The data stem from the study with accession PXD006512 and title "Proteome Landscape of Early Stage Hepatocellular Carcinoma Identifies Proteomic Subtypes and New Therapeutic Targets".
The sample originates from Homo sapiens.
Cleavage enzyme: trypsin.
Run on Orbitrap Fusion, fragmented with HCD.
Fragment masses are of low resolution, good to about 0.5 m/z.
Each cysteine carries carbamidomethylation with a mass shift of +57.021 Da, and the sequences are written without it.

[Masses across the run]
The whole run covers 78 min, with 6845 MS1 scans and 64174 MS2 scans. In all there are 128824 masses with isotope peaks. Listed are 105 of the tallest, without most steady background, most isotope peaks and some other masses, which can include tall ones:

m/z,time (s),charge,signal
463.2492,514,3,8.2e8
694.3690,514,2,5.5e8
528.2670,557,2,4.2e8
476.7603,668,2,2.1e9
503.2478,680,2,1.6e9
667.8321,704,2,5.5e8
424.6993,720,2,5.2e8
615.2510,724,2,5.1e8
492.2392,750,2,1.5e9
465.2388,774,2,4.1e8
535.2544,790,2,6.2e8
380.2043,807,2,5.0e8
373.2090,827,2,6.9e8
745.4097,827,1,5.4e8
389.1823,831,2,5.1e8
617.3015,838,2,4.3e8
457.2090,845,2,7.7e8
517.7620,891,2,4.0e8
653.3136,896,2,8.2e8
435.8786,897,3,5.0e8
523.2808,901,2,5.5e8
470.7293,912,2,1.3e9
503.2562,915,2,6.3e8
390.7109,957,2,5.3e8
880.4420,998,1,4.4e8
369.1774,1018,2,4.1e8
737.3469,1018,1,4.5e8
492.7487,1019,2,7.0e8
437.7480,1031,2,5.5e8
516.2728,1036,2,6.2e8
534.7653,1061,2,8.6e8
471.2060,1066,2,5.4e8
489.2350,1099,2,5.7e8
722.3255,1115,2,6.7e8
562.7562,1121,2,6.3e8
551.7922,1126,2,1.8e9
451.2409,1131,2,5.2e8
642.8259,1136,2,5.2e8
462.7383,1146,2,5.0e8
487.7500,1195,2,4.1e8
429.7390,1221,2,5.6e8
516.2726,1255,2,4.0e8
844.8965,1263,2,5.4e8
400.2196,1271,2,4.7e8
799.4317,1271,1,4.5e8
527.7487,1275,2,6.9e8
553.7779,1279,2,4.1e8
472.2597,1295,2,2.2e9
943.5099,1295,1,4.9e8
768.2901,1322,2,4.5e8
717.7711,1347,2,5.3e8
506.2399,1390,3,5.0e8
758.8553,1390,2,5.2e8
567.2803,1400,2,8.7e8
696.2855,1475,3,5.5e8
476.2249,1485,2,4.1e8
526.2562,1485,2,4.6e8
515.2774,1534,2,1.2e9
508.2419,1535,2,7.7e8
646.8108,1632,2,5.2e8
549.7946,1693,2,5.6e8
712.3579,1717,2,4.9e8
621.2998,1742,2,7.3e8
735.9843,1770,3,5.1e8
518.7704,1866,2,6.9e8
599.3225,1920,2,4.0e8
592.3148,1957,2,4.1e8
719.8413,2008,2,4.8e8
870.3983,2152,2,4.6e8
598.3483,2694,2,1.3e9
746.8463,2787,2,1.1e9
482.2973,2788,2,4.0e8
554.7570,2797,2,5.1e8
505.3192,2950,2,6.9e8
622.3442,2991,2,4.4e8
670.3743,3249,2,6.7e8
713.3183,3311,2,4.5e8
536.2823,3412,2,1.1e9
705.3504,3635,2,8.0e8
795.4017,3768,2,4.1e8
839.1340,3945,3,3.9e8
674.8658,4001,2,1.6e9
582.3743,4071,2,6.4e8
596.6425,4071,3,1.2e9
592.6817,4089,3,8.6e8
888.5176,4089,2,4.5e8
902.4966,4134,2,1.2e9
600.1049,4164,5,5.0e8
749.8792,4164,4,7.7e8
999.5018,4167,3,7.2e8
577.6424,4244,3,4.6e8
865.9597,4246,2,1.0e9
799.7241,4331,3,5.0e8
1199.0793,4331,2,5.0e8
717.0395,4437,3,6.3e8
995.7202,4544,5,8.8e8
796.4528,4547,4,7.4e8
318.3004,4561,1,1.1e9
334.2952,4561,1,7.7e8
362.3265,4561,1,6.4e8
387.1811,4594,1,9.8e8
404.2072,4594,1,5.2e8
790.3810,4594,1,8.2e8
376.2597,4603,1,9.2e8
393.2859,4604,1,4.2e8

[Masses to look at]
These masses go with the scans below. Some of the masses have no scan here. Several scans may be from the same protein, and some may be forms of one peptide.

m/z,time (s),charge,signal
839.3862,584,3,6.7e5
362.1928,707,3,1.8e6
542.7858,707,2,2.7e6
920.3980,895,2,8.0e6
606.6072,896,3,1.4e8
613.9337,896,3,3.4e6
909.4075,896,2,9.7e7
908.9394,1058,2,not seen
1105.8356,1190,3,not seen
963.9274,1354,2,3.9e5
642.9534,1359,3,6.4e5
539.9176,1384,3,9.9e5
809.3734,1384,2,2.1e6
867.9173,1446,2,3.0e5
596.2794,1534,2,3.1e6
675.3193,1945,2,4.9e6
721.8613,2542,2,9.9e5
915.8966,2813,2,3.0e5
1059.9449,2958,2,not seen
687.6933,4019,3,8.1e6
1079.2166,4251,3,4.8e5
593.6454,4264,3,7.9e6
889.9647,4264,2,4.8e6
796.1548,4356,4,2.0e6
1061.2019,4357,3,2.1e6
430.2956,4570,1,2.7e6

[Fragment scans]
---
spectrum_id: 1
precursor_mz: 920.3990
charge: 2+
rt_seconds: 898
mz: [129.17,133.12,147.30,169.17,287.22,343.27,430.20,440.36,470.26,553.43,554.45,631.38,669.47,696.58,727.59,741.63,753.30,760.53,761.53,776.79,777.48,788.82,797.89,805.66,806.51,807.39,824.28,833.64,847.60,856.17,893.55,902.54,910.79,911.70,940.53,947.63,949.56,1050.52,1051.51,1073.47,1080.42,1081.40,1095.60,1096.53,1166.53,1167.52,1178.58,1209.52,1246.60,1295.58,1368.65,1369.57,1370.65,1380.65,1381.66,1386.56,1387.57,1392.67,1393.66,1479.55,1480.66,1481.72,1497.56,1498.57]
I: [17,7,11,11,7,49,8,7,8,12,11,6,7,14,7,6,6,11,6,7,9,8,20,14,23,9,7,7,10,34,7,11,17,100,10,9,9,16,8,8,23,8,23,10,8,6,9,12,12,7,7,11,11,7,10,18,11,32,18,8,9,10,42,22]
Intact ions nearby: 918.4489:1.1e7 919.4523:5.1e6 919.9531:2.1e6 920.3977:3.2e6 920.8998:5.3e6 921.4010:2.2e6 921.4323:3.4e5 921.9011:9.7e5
Ion assignments: 147.30 y1+, 343.27 y3+, 631.38 y5+, 760.53 y6+, 1073.47 y9+, 1295.58 y11+, 1392.67 y12+, 776.79 y13++, 856.17 y15++, 1080.42 b10+, 1209.52 b11+, 1369.57 b12+, 1497.56 b13+, 797.89 b14++, 129.17 y1-H2O+, 169.17 b2-H2O+, 430.20 b4-H2O+, 1479.55 b13-H2O+, 1480.66 b13-NH3+, 911.70 p-H2O++, 761.53 y6+ iso1, 1081.40 b10+ iso1, 1370.65 b12+ iso1, 1393.66 y12+ iso1, 1481.72 b13-NH3+ iso1, 1498.57 b13+ iso1
Top hit: EGTCPEAPTDECKPVK + a sodium ion in place of a proton (+21.982 Da) (site open)
Certainty: 90%
Alternative assignments: none close
Source protein: Serotransferrin (TF, P02787)

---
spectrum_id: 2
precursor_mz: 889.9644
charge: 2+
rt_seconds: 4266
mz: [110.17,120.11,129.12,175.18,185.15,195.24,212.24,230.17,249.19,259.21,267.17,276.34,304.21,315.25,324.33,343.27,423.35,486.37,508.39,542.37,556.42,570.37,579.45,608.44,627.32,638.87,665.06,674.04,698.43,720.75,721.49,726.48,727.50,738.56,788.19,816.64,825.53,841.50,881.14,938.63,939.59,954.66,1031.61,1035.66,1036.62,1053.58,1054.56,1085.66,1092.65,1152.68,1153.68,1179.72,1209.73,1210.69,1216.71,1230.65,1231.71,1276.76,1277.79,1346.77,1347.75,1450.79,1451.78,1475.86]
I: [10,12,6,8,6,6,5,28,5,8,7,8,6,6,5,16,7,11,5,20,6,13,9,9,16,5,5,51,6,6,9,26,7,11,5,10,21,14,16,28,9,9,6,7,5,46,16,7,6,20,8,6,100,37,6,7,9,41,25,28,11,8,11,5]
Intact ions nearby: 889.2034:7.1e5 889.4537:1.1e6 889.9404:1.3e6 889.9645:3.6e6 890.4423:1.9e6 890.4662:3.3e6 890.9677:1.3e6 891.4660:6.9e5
Ion assignments: 175.18 y1+, 508.39 y4+, 579.45 y5+, 825.53 y7+, 938.63 y8+, 1152.68 y10+, 1209.73 y11+, 1346.77 y12+, 674.04 y12++, 1475.86 y13+, 738.56 y13++, 788.19 y14++, 816.64 y15++, 304.21 b3+, 570.37 b5+, 627.32 b6+, 841.50 b8+, 954.66 b9+, 665.06 y12-H2O++, 276.34 a3+, 542.37 a5+, 698.43 a7+, 726.48 y6+ or b7+, 1053.58 y9+ or b10+, 881.14 p-H2O++, 110.17 immonium H, 939.59 y8+ iso1, 1153.68 y10+ iso1, 1210.69 y11+ iso1, 1347.75 y12+ iso1
Top hit: FGVEHGVDIVFASFVR
Certainty: 99%
Alternative assignments: none close
Source protein: Pyruvate kinase PKLR (PKLR, P30613)

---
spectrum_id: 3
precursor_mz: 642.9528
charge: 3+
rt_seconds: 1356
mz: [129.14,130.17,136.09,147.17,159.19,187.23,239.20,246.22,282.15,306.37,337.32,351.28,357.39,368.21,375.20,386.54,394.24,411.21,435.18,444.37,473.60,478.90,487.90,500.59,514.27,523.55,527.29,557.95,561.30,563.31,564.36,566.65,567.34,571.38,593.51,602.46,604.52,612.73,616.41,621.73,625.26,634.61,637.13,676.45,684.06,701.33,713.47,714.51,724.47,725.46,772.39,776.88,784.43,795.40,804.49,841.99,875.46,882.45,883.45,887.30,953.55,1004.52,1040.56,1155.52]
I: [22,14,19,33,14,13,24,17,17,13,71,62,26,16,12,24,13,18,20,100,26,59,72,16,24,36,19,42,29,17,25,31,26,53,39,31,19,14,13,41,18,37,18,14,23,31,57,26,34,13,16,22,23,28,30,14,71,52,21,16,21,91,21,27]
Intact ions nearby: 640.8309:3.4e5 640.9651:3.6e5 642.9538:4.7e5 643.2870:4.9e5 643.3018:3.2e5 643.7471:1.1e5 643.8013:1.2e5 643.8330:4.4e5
Ion assignments: 147.17 y1+, 246.22 y2+, 375.20 y3+, 561.30 y5+, 724.47 y6+, 795.40 y7+, 953.55 y9+, 1040.56 y10+, 1155.52 y11+, 804.49 y15++, 564.36 b4+, 701.33 b5+, 351.28 b5++, 772.39 b6+, 887.30 b7+, 444.37 b7++, 487.90 b8++, 523.55 b9++, 566.65 b10++, 602.46 b11++, 684.06 b12++, 776.88 b14++, 129.14 y1-H2O+, 478.90 b8-H2O++, 514.27 b9-H2O++, 557.95 b10-H2O++, 593.51 b11-H2O++, 882.45 y8+ or y16++, 637.13 p-H2O+++, 136.09 immonium Y, 725.46 y6+ iso1
Top hit: YREDHADSASAYADEVK
Certainty: 99%
Alternative assignments: none close
Source protein: Ethanolamine-phosphate phospho-lyase (ETNPPL, Q8TBG4)

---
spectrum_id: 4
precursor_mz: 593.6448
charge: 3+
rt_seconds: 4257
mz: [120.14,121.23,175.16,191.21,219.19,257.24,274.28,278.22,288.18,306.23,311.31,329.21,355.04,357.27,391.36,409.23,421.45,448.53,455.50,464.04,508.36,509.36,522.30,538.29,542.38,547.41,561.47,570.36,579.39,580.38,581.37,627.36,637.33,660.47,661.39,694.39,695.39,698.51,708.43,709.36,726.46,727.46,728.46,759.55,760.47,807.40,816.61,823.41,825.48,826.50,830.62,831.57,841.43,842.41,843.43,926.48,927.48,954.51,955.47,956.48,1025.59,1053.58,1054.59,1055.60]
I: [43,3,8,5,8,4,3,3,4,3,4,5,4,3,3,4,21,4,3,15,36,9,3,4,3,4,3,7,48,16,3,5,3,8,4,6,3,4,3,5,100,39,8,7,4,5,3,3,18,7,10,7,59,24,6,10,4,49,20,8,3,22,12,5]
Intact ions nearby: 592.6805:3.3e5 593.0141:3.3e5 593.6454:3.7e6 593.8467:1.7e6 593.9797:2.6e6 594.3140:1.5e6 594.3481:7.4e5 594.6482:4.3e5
The same neutral mass as scan 2, in a different charge state and at about the same time. Recurring here: scan 2's b6+, b8+, b9+, y1+, y4+, y5+, y7+ and y15++.
Ion assignments: 175.16 y1+, 274.28 y2+, 508.36 y4+, 579.39 y5+, 726.46 y6+, 825.48 y7+, 816.61 y15++, 570.36 b5+, 627.36 b6+, 841.43 b8+, 954.51 b9+, 257.24 y2-NH3+, 823.41 b8-H2O+, 926.48 a9+, 421.45 b8++ or y3+, 1053.58 y9+ or b10+, 120.14 immonium F, 509.36 y4+ iso1, 580.38 y5+ iso1, 727.46 y6+ iso1, 826.50 y7+ iso1, 842.41 b8+ iso1, 955.47 b9+ iso1
Top hit: FGVEHGVDIVFASFVR
Certainty: 99%
Alternative assignments: none close
Source protein: Pyruvate kinase PKLR (PKLR, P30613)

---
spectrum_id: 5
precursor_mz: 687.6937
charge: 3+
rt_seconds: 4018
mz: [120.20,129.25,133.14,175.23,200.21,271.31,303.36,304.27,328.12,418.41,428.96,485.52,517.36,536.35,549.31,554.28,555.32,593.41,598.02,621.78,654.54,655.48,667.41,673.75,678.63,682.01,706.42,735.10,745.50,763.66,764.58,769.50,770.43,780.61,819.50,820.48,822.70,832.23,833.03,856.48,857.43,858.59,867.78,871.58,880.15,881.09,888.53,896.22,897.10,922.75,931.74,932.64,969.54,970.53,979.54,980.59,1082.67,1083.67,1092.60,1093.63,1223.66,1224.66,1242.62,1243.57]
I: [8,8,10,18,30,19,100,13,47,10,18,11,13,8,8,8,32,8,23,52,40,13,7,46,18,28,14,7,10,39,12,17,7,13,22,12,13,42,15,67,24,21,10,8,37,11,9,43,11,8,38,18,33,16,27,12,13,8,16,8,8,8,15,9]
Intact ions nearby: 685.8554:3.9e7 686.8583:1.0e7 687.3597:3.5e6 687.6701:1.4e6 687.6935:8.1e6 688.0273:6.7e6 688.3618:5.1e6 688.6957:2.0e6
Ion assignments: -
Top hit: not identified

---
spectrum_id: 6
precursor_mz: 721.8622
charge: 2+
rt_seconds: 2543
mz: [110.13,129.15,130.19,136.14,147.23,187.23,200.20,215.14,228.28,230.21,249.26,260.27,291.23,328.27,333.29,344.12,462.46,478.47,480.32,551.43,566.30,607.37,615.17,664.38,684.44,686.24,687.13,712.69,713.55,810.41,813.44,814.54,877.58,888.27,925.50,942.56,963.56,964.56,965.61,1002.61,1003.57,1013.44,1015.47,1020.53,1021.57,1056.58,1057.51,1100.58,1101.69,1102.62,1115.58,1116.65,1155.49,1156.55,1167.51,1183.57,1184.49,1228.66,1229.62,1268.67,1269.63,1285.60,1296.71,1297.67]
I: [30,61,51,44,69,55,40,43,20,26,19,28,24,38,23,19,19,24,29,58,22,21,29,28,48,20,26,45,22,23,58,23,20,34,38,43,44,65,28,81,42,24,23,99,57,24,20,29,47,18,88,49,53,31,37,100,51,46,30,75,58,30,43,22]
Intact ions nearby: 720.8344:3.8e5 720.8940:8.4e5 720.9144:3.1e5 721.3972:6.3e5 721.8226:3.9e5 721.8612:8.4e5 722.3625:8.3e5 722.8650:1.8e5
Ion assignments: 147.23 y1+, 260.27 y2+, 888.27 y7+, 1002.61 y8+, 1115.58 y9+, 1228.66 y10+, 615.17 y10++, 664.38 y11++, 215.14 b2+, 328.27 b3+, 1020.53 b9+, 1183.57 b10+, 1296.71 b11+, 129.15 y1-H2O+, 187.23 a2+, 712.69 p-H2O++, 136.14 immonium Y, 1003.57 y8+ iso1, 1021.57 b9+ iso1, 1116.65 y9+ iso1, 1184.49 b10+ iso1, 1229.62 y10+ iso1, 1297.67 b11+ iso1
Top hit: DVIINQEGEYIK and a sodium ion in place of a proton (+21.982 Da), position not fixed by the fragments
Certainty: 90%
Alternative assignments: none close
Source protein: Echinoderm microtubule-associated protein-like 4 (EML4, Q9HC35)

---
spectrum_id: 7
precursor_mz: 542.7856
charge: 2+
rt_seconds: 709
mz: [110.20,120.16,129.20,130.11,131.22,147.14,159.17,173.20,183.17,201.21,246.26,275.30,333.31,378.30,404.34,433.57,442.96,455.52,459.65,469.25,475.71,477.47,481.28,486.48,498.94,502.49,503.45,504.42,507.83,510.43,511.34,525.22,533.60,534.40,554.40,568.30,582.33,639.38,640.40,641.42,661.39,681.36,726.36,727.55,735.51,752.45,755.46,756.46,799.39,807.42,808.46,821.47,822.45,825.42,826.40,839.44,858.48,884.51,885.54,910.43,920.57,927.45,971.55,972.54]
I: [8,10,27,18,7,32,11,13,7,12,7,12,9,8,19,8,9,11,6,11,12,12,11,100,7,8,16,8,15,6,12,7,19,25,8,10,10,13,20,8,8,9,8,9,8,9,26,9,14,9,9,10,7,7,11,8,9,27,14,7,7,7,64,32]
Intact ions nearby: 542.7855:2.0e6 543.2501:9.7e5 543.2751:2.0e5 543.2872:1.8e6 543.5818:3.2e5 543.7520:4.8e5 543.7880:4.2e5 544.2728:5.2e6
Ion assignments: 147.14 y1+, 246.26 y2+, 333.31 y3+, 404.34 y4+, 503.45 y5+, 640.40 y6+, 755.46 y7+, 378.30 y7++, 884.51 y8+, 442.96 y8++, 971.55 y9+, 486.48 y9++, 201.21 b2+, 582.33 b5+, 681.36 b6+, 752.45 b7+, 839.44 b8+, 129.20 y1-H2O+, 183.17 b2-H2O+, 821.47 b8-H2O+, 920.57 b9-H2O+, 173.20 a2+, 554.40 a5+, 910.43 a9+, 110.20 immonium H, 641.42 y6+ iso1, 756.46 y7+ iso1, 885.54 y8+ iso1, 972.54 y9+ iso1
Top hit: ISEDHVASVK
Certainty: 99%
Alternative assignments: none close
Source protein: Echinoderm microtubule-associated protein-like 4 (EML4, Q9HC35)

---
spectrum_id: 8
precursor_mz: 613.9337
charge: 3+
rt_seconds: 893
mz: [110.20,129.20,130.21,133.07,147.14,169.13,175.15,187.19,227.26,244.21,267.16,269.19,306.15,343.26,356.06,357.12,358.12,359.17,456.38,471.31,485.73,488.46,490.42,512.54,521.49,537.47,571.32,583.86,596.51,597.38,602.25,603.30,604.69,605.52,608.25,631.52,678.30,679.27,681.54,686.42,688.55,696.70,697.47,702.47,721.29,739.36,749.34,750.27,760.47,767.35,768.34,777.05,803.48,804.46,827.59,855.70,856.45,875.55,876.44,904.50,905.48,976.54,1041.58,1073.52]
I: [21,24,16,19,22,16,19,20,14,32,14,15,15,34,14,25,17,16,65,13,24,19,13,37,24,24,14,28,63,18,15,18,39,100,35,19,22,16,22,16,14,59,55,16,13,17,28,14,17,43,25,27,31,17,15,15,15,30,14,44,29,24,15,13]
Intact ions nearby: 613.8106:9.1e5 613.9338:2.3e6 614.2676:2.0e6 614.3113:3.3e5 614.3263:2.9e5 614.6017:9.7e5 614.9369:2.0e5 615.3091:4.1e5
Same neutral mass as scan 1, in a different charge state and at about the same time. The peaks in common include scan 1's y1+, y3+, y5+, y6+, y9+ and y13++.
Ion assignments: 147.14 y1+, 343.26 y3+, 471.31 y4+, 631.52 y5+, 760.47 y6+, 875.55 y7+, 976.54 y8+, 1073.52 y9+, 537.47 y9++, 696.70 y12++, 777.05 y13++, 827.59 y14++, 571.32 y15+++, 187.19 b2+, 767.35 b7+, 605.52 b11++, 129.20 y1-H2O+, 169.13 b2-H2O+, 678.30 b6-H2O+, 596.51 b11-H2O++, 739.36 a7+, 749.34 b7-H2O+ or b13++, 608.25 p-H2O+++, 768.34 b7+ iso1, 876.44 y7+ iso1
Top hit: EGTCPEAPTDECKPVK, carrying a sodium ion in place of a proton (+21.982 Da) at an undetermined site
Certainty: 90%
Alternative assignments: none close
Source protein: Serotransferrin (TF, P02787)

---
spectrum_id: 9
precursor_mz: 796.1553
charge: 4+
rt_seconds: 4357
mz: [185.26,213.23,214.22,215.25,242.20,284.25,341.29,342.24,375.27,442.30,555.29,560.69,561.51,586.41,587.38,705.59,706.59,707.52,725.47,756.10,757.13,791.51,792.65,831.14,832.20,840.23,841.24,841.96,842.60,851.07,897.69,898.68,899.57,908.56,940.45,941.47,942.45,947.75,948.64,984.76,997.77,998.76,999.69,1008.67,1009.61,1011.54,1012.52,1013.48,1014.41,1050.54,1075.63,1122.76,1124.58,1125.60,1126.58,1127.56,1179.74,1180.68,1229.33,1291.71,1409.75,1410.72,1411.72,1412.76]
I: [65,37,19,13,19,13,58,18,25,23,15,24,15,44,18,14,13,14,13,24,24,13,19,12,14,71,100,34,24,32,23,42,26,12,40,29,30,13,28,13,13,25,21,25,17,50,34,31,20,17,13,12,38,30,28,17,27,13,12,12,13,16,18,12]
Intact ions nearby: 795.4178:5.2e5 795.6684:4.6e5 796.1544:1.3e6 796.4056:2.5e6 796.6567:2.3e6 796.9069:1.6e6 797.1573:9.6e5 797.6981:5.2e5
Ion assignments: 375.27 y3+, 586.41 y5+, 442.30 y7++, 940.45 y8+, 1011.54 y9+, 1124.58 y10+, 1409.75 y13+, 705.59 y13++, 756.10 y14++, 791.51 y15++, 840.23 y16++, 897.69 y17++, 997.77 y19++, 1179.74 y22++, 1229.33 y23++, 213.23 b2+, 341.29 b3+, 725.47 b7+, 1075.63 b10+, 831.14 y16-H2O++, 707.52 b7-H2O+, 185.26 a2+, 587.38 y5+ iso1, 941.47 y8+ iso1, 1012.52 y9+ iso1, 1125.60 y10+ iso1
Top hit: VIQLGTLVDNLTVDPATGDILAGCHPNPMK, carrying a sodium ion in place of a proton (+21.982 Da) at an undetermined site
Certainty: 90%
Alternative assignments: none close
Source protein: Serum paraoxonase/lactonase 3 (PON3, Q15166)

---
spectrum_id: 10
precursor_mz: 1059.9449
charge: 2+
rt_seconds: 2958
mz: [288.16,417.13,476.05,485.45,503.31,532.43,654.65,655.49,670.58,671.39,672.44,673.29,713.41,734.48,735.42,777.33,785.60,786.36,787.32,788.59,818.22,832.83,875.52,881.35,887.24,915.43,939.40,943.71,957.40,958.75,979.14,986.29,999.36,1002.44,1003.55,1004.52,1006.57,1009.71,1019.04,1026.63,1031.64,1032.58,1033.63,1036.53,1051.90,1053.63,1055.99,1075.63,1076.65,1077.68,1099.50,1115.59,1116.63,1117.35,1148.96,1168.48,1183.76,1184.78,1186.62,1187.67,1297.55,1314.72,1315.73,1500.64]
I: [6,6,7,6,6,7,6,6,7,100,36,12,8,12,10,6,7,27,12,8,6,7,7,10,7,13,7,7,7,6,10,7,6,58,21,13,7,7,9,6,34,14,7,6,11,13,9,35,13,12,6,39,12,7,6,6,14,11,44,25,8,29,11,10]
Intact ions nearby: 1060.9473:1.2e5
Ion assignments: 503.31 y4+, 671.39 y6+, 786.36 y7+, 915.43 y8+, 1002.44 y9+, 1115.59 y10+, 1186.62 y11+, 1314.72 y12+, 1500.64 y13+, 288.16 b3+, 417.13 b4+, 1117.35 b10+, 1297.55 y12-NH3+, 986.29 b9-H2O+, 1099.50 b10-H2O+, 777.33 a7+, 672.44 y6+ iso1, 1003.55 y9+ iso1, 1116.63 y10+ iso1, 1187.67 y11+ iso1, 1315.73 y12+ iso1
Top hit: DGDEDSWQALSEDPAAQER
Certainty: 99%
Alternative assignments: none close
Source protein: Metallo-beta-lactamase domain-containing protein 1 (MBLAC1, A4D2B0)

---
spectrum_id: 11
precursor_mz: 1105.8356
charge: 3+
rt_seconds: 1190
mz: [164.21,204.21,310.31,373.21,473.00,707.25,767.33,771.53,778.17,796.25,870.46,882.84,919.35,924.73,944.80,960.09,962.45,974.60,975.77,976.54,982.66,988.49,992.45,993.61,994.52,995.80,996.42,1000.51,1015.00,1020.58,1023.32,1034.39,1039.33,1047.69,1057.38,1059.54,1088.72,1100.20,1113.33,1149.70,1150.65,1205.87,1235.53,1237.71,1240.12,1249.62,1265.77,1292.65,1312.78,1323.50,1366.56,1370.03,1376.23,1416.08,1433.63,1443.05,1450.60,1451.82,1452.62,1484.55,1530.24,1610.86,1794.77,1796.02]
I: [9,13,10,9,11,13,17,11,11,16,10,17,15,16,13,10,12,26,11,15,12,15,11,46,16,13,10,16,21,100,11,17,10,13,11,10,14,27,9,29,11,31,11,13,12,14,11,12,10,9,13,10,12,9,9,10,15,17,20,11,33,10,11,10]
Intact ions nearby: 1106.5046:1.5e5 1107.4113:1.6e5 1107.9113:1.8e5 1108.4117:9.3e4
Ion assignments: -
Top hit: none found

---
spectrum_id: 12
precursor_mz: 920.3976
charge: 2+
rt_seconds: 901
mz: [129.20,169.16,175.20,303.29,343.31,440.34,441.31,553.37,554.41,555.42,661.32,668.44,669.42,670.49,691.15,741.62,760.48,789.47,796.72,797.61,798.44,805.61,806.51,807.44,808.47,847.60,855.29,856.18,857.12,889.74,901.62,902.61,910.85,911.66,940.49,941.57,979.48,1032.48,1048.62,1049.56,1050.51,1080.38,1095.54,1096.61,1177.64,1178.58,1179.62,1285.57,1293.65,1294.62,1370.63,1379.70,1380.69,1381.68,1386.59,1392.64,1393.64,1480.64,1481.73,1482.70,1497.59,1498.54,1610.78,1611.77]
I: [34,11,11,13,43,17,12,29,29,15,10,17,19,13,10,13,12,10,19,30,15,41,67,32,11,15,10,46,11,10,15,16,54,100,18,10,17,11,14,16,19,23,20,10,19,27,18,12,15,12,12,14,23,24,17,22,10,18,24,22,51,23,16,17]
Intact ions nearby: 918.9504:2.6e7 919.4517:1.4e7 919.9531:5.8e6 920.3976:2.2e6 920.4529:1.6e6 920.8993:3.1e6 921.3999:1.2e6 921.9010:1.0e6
Ion assignments: 343.31 y3+, 760.48 y6+, 1095.54 y9+, 1392.64 y12+, 856.18 y15++, 1080.38 b10+, 1497.59 b13+, 129.20 y1-H2O+, 169.16 b2-H2O+, 1480.64 b13-NH3+, 911.66 p-H2O++, 1096.61 y9+ iso1, 1393.64 y12+ iso1, 1498.54 b13+ iso1
Top hit: EGTCPEAPTDECKPVK with a sodium ion in place of a proton (+21.982 Da); the site is not settled
Certainty: 35%
Alternative assignments: another sequence or form (65%)
Source protein: Serotransferrin (TF, P02787), if the peptide is right

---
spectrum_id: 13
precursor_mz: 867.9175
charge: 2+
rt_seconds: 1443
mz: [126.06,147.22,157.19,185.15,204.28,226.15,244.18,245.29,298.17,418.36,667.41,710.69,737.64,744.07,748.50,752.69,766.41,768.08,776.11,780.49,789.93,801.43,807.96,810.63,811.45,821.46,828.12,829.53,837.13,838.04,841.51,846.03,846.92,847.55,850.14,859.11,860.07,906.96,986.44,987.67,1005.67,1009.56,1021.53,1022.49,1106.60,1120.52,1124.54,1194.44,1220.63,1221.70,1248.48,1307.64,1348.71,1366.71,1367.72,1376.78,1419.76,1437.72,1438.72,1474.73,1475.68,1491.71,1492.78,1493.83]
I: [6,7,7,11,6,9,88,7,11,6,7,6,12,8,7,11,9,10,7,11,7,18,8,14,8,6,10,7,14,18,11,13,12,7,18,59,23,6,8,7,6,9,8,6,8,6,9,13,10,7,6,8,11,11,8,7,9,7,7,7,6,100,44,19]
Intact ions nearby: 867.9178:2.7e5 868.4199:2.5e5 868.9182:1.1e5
Ion assignments: 147.22 y1+, 244.18 y2+, 1124.54 y10+, 1366.71 y12+, 1437.72 y13+, 776.11 y14++, 185.15 b2+, 298.17 b3+, 748.50 b7+, 1021.53 b10+, 1120.52 b11+, 1248.48 b12+, 1376.78 b13+, 1491.71 b14+, 226.15 y2-H2O+, 1106.60 y10-H2O+, 1474.73 b14-NH3+, 157.19 a2+, 1220.63 a12+, 1348.71 a13+, 859.11 p-H2O++, 1022.49 b10+ iso1, 1367.72 y12+ iso1, 1438.72 y13+ iso1, 1475.68 b14-NH3+ iso1, 1492.78 b14+ iso1
Top hit: ALLANQDSGEVQQDPK with a sodium ion in place of a proton (+21.982 Da); the site is not settled
Certainty: 90%
Alternative assignments: none close
Source protein: Serine--tRNA ligase, mitochondrial (SARS2, Q9NP81)

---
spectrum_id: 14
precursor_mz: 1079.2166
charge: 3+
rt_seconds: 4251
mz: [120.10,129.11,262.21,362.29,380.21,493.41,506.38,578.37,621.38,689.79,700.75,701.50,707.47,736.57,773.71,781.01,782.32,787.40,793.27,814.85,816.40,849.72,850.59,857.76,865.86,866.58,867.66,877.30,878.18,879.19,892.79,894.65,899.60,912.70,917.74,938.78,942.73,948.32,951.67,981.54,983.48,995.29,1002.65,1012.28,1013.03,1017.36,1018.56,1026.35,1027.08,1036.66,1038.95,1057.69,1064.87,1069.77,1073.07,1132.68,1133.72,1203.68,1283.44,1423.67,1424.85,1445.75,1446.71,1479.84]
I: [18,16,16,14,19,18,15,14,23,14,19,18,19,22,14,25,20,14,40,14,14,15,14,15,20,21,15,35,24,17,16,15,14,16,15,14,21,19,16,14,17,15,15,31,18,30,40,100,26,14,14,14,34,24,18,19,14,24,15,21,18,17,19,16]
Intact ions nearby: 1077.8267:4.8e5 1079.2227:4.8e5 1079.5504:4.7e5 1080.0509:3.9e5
Ion assignments: 816.40 y7+, 1132.68 y10+, 1203.68 y11+, 782.32 y14++, 380.21 b3+, 493.41 b4+, 621.38 b5+, 578.37 b10++, 707.47 b12++, 781.01 b13++, 894.65 b15++, 951.67 b16++, 1017.36 b17++, 129.11 y1-H2O+, 362.29 b3-H2O+, 942.73 b16-H2O++, 1018.56 y9+ or b9+, 120.10 immonium F, 1133.72 y10+ iso1
Top hit: EIHLQIGQVHEEFINNMANTTVESLIQK
Certainty: 99%
Alternative assignments: none close
Source protein: F-BAR domain only protein 2 (FCHO2, Q0JRZ9)

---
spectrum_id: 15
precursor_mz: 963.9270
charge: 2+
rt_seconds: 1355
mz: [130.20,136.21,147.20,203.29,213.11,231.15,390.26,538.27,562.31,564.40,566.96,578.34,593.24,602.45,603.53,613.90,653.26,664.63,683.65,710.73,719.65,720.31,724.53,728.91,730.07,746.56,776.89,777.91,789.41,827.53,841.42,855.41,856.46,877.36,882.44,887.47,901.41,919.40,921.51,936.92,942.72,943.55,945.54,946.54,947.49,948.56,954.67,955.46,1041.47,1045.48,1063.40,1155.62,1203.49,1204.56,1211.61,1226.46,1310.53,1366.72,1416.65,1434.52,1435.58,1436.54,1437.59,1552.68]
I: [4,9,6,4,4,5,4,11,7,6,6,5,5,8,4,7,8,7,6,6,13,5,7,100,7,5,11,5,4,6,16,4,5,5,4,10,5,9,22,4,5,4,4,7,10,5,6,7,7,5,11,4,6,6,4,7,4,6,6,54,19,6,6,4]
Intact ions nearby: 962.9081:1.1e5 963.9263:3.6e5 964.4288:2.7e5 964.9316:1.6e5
The same neutral mass as scan 3, in a different charge state and at about the same time. Recurring here: that scan's b4+, b7+, b11++, b14++, y1+, y6+ and y11+.
Ion assignments: 147.20 y1+, 724.53 y6+, 1155.62 y11+, 578.34 y11++, 613.90 y12++, 564.40 b4+, 887.47 b7+, 1045.48 b9+, 1203.49 b11+, 602.45 b11++, 1366.72 b12+, 1437.59 b13+, 719.65 b13++, 1552.68 b14+, 776.89 b14++, 841.42 b15++, 130.20 y1-NH3+, 946.54 a8+
Top hit: YREDHADSASAYADEVK
Certainty: 99%
Alternative assignments: none close
Source protein: Ethanolamine-phosphate phospho-lyase (ETNPPL, Q8TBG4)

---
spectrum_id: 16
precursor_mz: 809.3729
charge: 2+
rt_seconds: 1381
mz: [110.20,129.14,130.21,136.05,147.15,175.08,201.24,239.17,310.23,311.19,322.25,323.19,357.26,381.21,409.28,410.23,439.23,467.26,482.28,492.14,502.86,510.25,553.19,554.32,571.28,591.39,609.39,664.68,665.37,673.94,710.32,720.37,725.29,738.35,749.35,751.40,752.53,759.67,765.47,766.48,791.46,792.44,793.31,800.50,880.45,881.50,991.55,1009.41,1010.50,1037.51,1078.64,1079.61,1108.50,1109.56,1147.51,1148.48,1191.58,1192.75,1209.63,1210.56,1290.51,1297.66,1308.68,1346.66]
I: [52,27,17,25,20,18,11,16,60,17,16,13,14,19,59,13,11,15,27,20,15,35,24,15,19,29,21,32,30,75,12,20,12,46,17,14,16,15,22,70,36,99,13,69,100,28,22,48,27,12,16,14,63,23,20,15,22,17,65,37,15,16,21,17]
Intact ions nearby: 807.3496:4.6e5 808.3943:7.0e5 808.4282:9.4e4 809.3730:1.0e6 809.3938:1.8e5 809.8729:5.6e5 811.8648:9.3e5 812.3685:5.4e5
Ion assignments: 147.15 y1+, 310.23 y2+, 482.28 y4+, 553.19 y5+, 880.45 y8+, 1009.41 y9+, 1108.50 y10+, 1209.63 y11+, 1346.66 y12+, 673.94 y12++, 409.28 b4+, 510.25 b5+, 609.39 b6+, 738.35 b7+, 1308.68 b13+, 129.14 y1-H2O+, 1191.58 y11-H2O+, 591.39 b6-H2O+, 720.37 b7-H2O+, 1290.51 b13-H2O+, 381.21 a4+, 1037.51 a10+, 800.50 p-H2O++, 110.20 immonium H, 136.05 immonium Y, 410.23 b4+ iso1, 881.50 y8+ iso1, 1010.50 y9+ iso1, 1109.56 y10+ iso1, 1192.75 y11-H2O+ iso1, 1210.56 y11+ iso1
Top hit: DGVHTVEPTEAGDYK
Certainty: 99%
Alternative assignments: none close
Source protein: Transmembrane emp24 domain-containing protein 1 (TMED1, Q13445)

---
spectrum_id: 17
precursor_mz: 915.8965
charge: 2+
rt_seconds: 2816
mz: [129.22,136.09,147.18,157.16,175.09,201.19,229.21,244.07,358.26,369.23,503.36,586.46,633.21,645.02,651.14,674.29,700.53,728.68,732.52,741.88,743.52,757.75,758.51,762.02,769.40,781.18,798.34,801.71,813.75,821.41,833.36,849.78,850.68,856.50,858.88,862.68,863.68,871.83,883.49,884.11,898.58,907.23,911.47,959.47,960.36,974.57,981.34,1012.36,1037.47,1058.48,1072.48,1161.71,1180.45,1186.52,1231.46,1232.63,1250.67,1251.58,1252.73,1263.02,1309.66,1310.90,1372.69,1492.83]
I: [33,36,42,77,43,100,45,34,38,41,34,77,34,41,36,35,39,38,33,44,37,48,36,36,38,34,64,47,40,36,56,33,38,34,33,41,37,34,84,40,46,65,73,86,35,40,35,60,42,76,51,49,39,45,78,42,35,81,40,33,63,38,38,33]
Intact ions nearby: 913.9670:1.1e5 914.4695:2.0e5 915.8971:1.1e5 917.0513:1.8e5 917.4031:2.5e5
Ion assignments: 147.18 y1+, 798.34 y6+, 911.47 y7+, 1058.48 y8+, 1186.52 y9+, 229.21 b2+, 358.26 b3+, 201.19 a2+, 907.23 p-H2O++
Top hit: DIEDGDKFICNDDFK
Certainty: 99%
Alternative assignments: none close
Source protein: Cullin-4B (CUL4B, Q13620)

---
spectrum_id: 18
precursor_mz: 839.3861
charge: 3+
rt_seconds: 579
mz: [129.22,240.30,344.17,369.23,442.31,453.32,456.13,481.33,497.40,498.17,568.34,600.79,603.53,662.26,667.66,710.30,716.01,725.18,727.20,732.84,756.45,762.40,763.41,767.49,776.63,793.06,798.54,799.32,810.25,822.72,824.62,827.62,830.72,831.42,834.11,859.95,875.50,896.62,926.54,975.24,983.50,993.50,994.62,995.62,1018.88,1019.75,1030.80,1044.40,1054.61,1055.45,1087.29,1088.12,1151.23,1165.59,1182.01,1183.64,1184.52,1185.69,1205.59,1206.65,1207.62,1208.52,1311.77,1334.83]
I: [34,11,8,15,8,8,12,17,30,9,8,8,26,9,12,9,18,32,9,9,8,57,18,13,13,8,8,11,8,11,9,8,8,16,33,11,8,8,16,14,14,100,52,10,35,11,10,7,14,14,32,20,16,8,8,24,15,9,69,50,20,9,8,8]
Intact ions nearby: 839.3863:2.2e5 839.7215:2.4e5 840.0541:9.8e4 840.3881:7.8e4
Ion assignments: 369.23 y3+, 456.13 y4+, 896.62 y8+, 993.50 y9+, 497.40 y9++, 1205.59 y11+, 603.53 y11++, 667.66 y12++, 859.95 y16++, 975.24 y18++, 1018.88 y19++, 1087.29 y20++, 725.18 y20+++, 1151.23 y21++, 344.17 b3+, 481.33 b4+, 568.34 b5+, 798.54 b7+, 926.54 b8+, 983.50 b9+, 1054.61 b10+, 1183.64 b11+, 1311.77 b12+, 762.40 b14++, 875.50 b16++, 1165.59 b11-H2O+, 453.32 a4+, 767.49 y7+ or y14++, 994.62 y9+ iso1, 1184.52 b11+ iso1, 1206.65 y11+ iso1
Top hit: SQQHSETQGAEKPDPESSHSPPR
Certainty: 99%
Alternative assignments: none close
Source protein: Ubiquinone biosynthesis protein COQ9, mitochondrial (COQ9, O75208)

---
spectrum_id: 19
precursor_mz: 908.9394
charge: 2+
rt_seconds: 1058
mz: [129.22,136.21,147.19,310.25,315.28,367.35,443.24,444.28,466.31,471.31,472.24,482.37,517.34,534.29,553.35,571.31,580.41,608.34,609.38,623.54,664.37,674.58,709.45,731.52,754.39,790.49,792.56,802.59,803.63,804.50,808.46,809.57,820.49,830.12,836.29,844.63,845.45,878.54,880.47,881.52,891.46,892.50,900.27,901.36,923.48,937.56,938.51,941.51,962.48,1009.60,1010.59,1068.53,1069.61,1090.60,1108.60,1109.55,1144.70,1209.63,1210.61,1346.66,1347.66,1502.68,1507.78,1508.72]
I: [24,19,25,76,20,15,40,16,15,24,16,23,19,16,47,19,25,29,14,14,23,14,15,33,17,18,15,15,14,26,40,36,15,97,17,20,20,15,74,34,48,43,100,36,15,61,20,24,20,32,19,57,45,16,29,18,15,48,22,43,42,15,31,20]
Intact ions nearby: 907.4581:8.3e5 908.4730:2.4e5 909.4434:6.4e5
Compared with scan 16, the neutral mass is about 199.13 Da heavier. Recurring here: scan 16's y2+, y4+, y5+, y8+, y9+, y10+, y11+ and y12+. Shifted by that mass: that scan's b4+ to 608.34 (b6+ here), b5+ to 709.45 (b7+ here), b6+ to 808.46 (b8+ here), b7+ to 937.56 (b9+ here), b13+ to 1507.78 (b15+ here).
Ion assignments: 147.19 y1+, 310.25 y2+, 482.37 y4+, 553.35 y5+, 880.47 y8+, 1009.60 y9+, 1108.60 y10+, 1209.63 y11+, 1346.66 y12+, 1502.68 y14+, 315.28 b3+, 471.31 b5+, 608.34 b6+, 709.45 b7+, 808.46 b8+, 937.56 b9+, 1507.78 b15+, 754.39 b15++, 129.22 y1-H2O+, 664.37 y6-H2O+, 1090.60 y10-H2O+, 790.49 b8-H2O+, 580.41 a6+, 900.27 p-H2O++, 136.21 immonium Y, 609.38 b6+ iso1, 881.52 y8+ iso1, 938.51 b9+ iso1, 1010.59 y9+ iso1, 1109.55 y10+ iso1, 1210.61 y11+ iso1, 1347.66 y12+ iso1, 1508.72 b15+ iso1
Top hit: KADGVHTVEPTEAGDYK
Certainty: 99%
Alternative assignments: none close
Source protein: Transmembrane emp24 domain-containing protein 1 (TMED1, Q13445)

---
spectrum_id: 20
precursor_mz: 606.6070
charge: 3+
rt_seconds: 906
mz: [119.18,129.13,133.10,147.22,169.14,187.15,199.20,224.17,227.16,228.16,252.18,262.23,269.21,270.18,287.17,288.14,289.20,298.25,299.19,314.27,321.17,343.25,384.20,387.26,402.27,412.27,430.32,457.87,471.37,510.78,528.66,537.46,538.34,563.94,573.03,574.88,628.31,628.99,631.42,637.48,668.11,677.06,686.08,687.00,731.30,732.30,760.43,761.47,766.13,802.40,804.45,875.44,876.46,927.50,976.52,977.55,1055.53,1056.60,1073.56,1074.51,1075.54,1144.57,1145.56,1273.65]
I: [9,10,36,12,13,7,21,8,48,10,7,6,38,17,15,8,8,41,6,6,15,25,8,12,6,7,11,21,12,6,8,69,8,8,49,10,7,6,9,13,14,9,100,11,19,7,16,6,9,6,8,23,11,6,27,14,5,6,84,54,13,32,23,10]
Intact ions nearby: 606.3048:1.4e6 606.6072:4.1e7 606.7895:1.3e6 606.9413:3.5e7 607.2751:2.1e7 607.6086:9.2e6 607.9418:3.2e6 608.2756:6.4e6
Relative to scan 8, this peptide measures about 21.98 Da lighter. Shared peaks include that scan's y3+, y4+, y5+, y6+, y7+, y8+, y9+ and y9++. Shifted by that mass, divided by the ion's charge: that scan's y12++ to 686.08, y13++ to 766.13.
Ion assignments: 147.22 y1+, 343.25 y3+, 471.37 y4+, 631.42 y5+, 760.43 y6+, 875.44 y7+, 976.52 y8+, 1073.56 y9+, 537.46 y9++, 1144.57 y10+, 573.03 y10++, 1273.65 y11+, 637.48 y11++, 686.08 y12++, 457.87 y12+++, 766.13 y13++, 187.15 b2+, 288.14 b3+, 129.13 y1-H2O+, 1055.53 y9-H2O+, 1056.60 y9-NH3+, 628.31 y11-H2O++, 677.06 y12-H2O++, 169.14 b2-H2O+, 761.47 y6+ iso1, 876.46 y7+ iso1, 977.55 y8+ iso1, 1074.51 y9+ iso1, 1145.56 y10+ iso1
Top hit: EGTCPEAPTDECKPVK
Certainty: 99%
Alternative assignments: none close
Source protein: Serotransferrin (TF, P02787)

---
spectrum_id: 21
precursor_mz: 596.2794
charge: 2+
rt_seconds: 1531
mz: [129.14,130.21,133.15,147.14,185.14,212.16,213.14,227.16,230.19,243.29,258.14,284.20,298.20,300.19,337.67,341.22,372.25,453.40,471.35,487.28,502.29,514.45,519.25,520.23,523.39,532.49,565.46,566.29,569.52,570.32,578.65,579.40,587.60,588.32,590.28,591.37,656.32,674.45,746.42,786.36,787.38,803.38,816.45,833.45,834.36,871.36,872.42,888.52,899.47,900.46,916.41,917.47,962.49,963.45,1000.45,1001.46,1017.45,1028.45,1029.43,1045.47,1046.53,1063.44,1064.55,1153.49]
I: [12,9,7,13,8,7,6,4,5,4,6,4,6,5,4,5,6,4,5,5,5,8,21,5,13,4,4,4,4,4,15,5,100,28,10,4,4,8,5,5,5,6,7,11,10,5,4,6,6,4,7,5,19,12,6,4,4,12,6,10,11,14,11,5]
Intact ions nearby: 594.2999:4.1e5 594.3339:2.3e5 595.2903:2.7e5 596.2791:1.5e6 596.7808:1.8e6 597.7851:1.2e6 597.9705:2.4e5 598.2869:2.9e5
Ion assignments: -
Top hit: none found

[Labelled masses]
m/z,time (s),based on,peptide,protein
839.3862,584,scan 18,SQQHSETQGAEKPDPESSHSPPR,COQ9
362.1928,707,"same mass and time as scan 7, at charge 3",ISEDHVASVK,EML4
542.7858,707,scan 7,ISEDHVASVK,EML4
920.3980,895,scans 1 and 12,EGTCPEAPTDECKPVK with a sodium ion in place of a proton (+21.982 Da) (unlocalised),TF
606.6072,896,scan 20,EGTCPEAPTDECKPVK,TF
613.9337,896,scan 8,EGTCPEAPTDECKPVK + a sodium ion in place of a proton (+21.982 Da) (site open),TF
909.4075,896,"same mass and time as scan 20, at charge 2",EGTCPEAPTDECKPVK,TF
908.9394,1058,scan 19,KADGVHTVEPTEAGDYK,TMED1
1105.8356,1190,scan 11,unknown,-
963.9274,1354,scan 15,YREDHADSASAYADEVK,ETNPPL
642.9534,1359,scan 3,YREDHADSASAYADEVK,ETNPPL
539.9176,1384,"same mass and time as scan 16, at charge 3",DGVHTVEPTEAGDYK,TMED1
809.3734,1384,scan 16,DGVHTVEPTEAGDYK,TMED1
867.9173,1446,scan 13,ALLANQDSGEVQQDPK with a sodium ion in place of a proton (+21.982 Da) (unlocalised),SARS2
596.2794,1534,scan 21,unknown,-
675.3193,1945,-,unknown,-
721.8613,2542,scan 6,"DVIINQEGEYIK plus a sodium ion in place of a proton (+21.982 Da), site not determined",EML4
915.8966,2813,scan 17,DIEDGDKFICNDDFK,CUL4B
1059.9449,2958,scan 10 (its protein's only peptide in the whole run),DGDEDSWQALSEDPAAQER,MBLAC1 (rests on one peptide)
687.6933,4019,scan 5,unknown,-
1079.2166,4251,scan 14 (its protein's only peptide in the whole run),EIHLQIGQVHEEFINNMANTTVESLIQK,FCHO2 (rests on one peptide)
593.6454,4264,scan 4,FGVEHGVDIVFASFVR,PKLR
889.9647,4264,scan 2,FGVEHGVDIVFASFVR,PKLR
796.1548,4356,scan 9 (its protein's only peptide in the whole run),"VIQLGTLVDNLTVDPATGDILAGCHPNPMK plus a sodium ion in place of a proton (+21.982 Da), site not determined",PON3 (rests on one peptide)
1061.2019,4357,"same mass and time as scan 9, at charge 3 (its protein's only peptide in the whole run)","VIQLGTLVDNLTVDPATGDILAGCHPNPMK, carrying a sodium ion in place of a proton (+21.982 Da) at an undetermined site",PON3 (rests on one peptide)
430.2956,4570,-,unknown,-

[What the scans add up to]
- Scans 6 and 7: 2 peptides of Echinoderm microtubule-associated protein-like 4 (EML4, Q9HC35). These scans cover residues 54-63 and 217-228 of its 981 residues.
- Scans 16 and 19: 2 peptides of Transmembrane emp24 domain-containing protein 1 (TMED1, Q13445). These scans cover residues 88-104 of its 227 residues.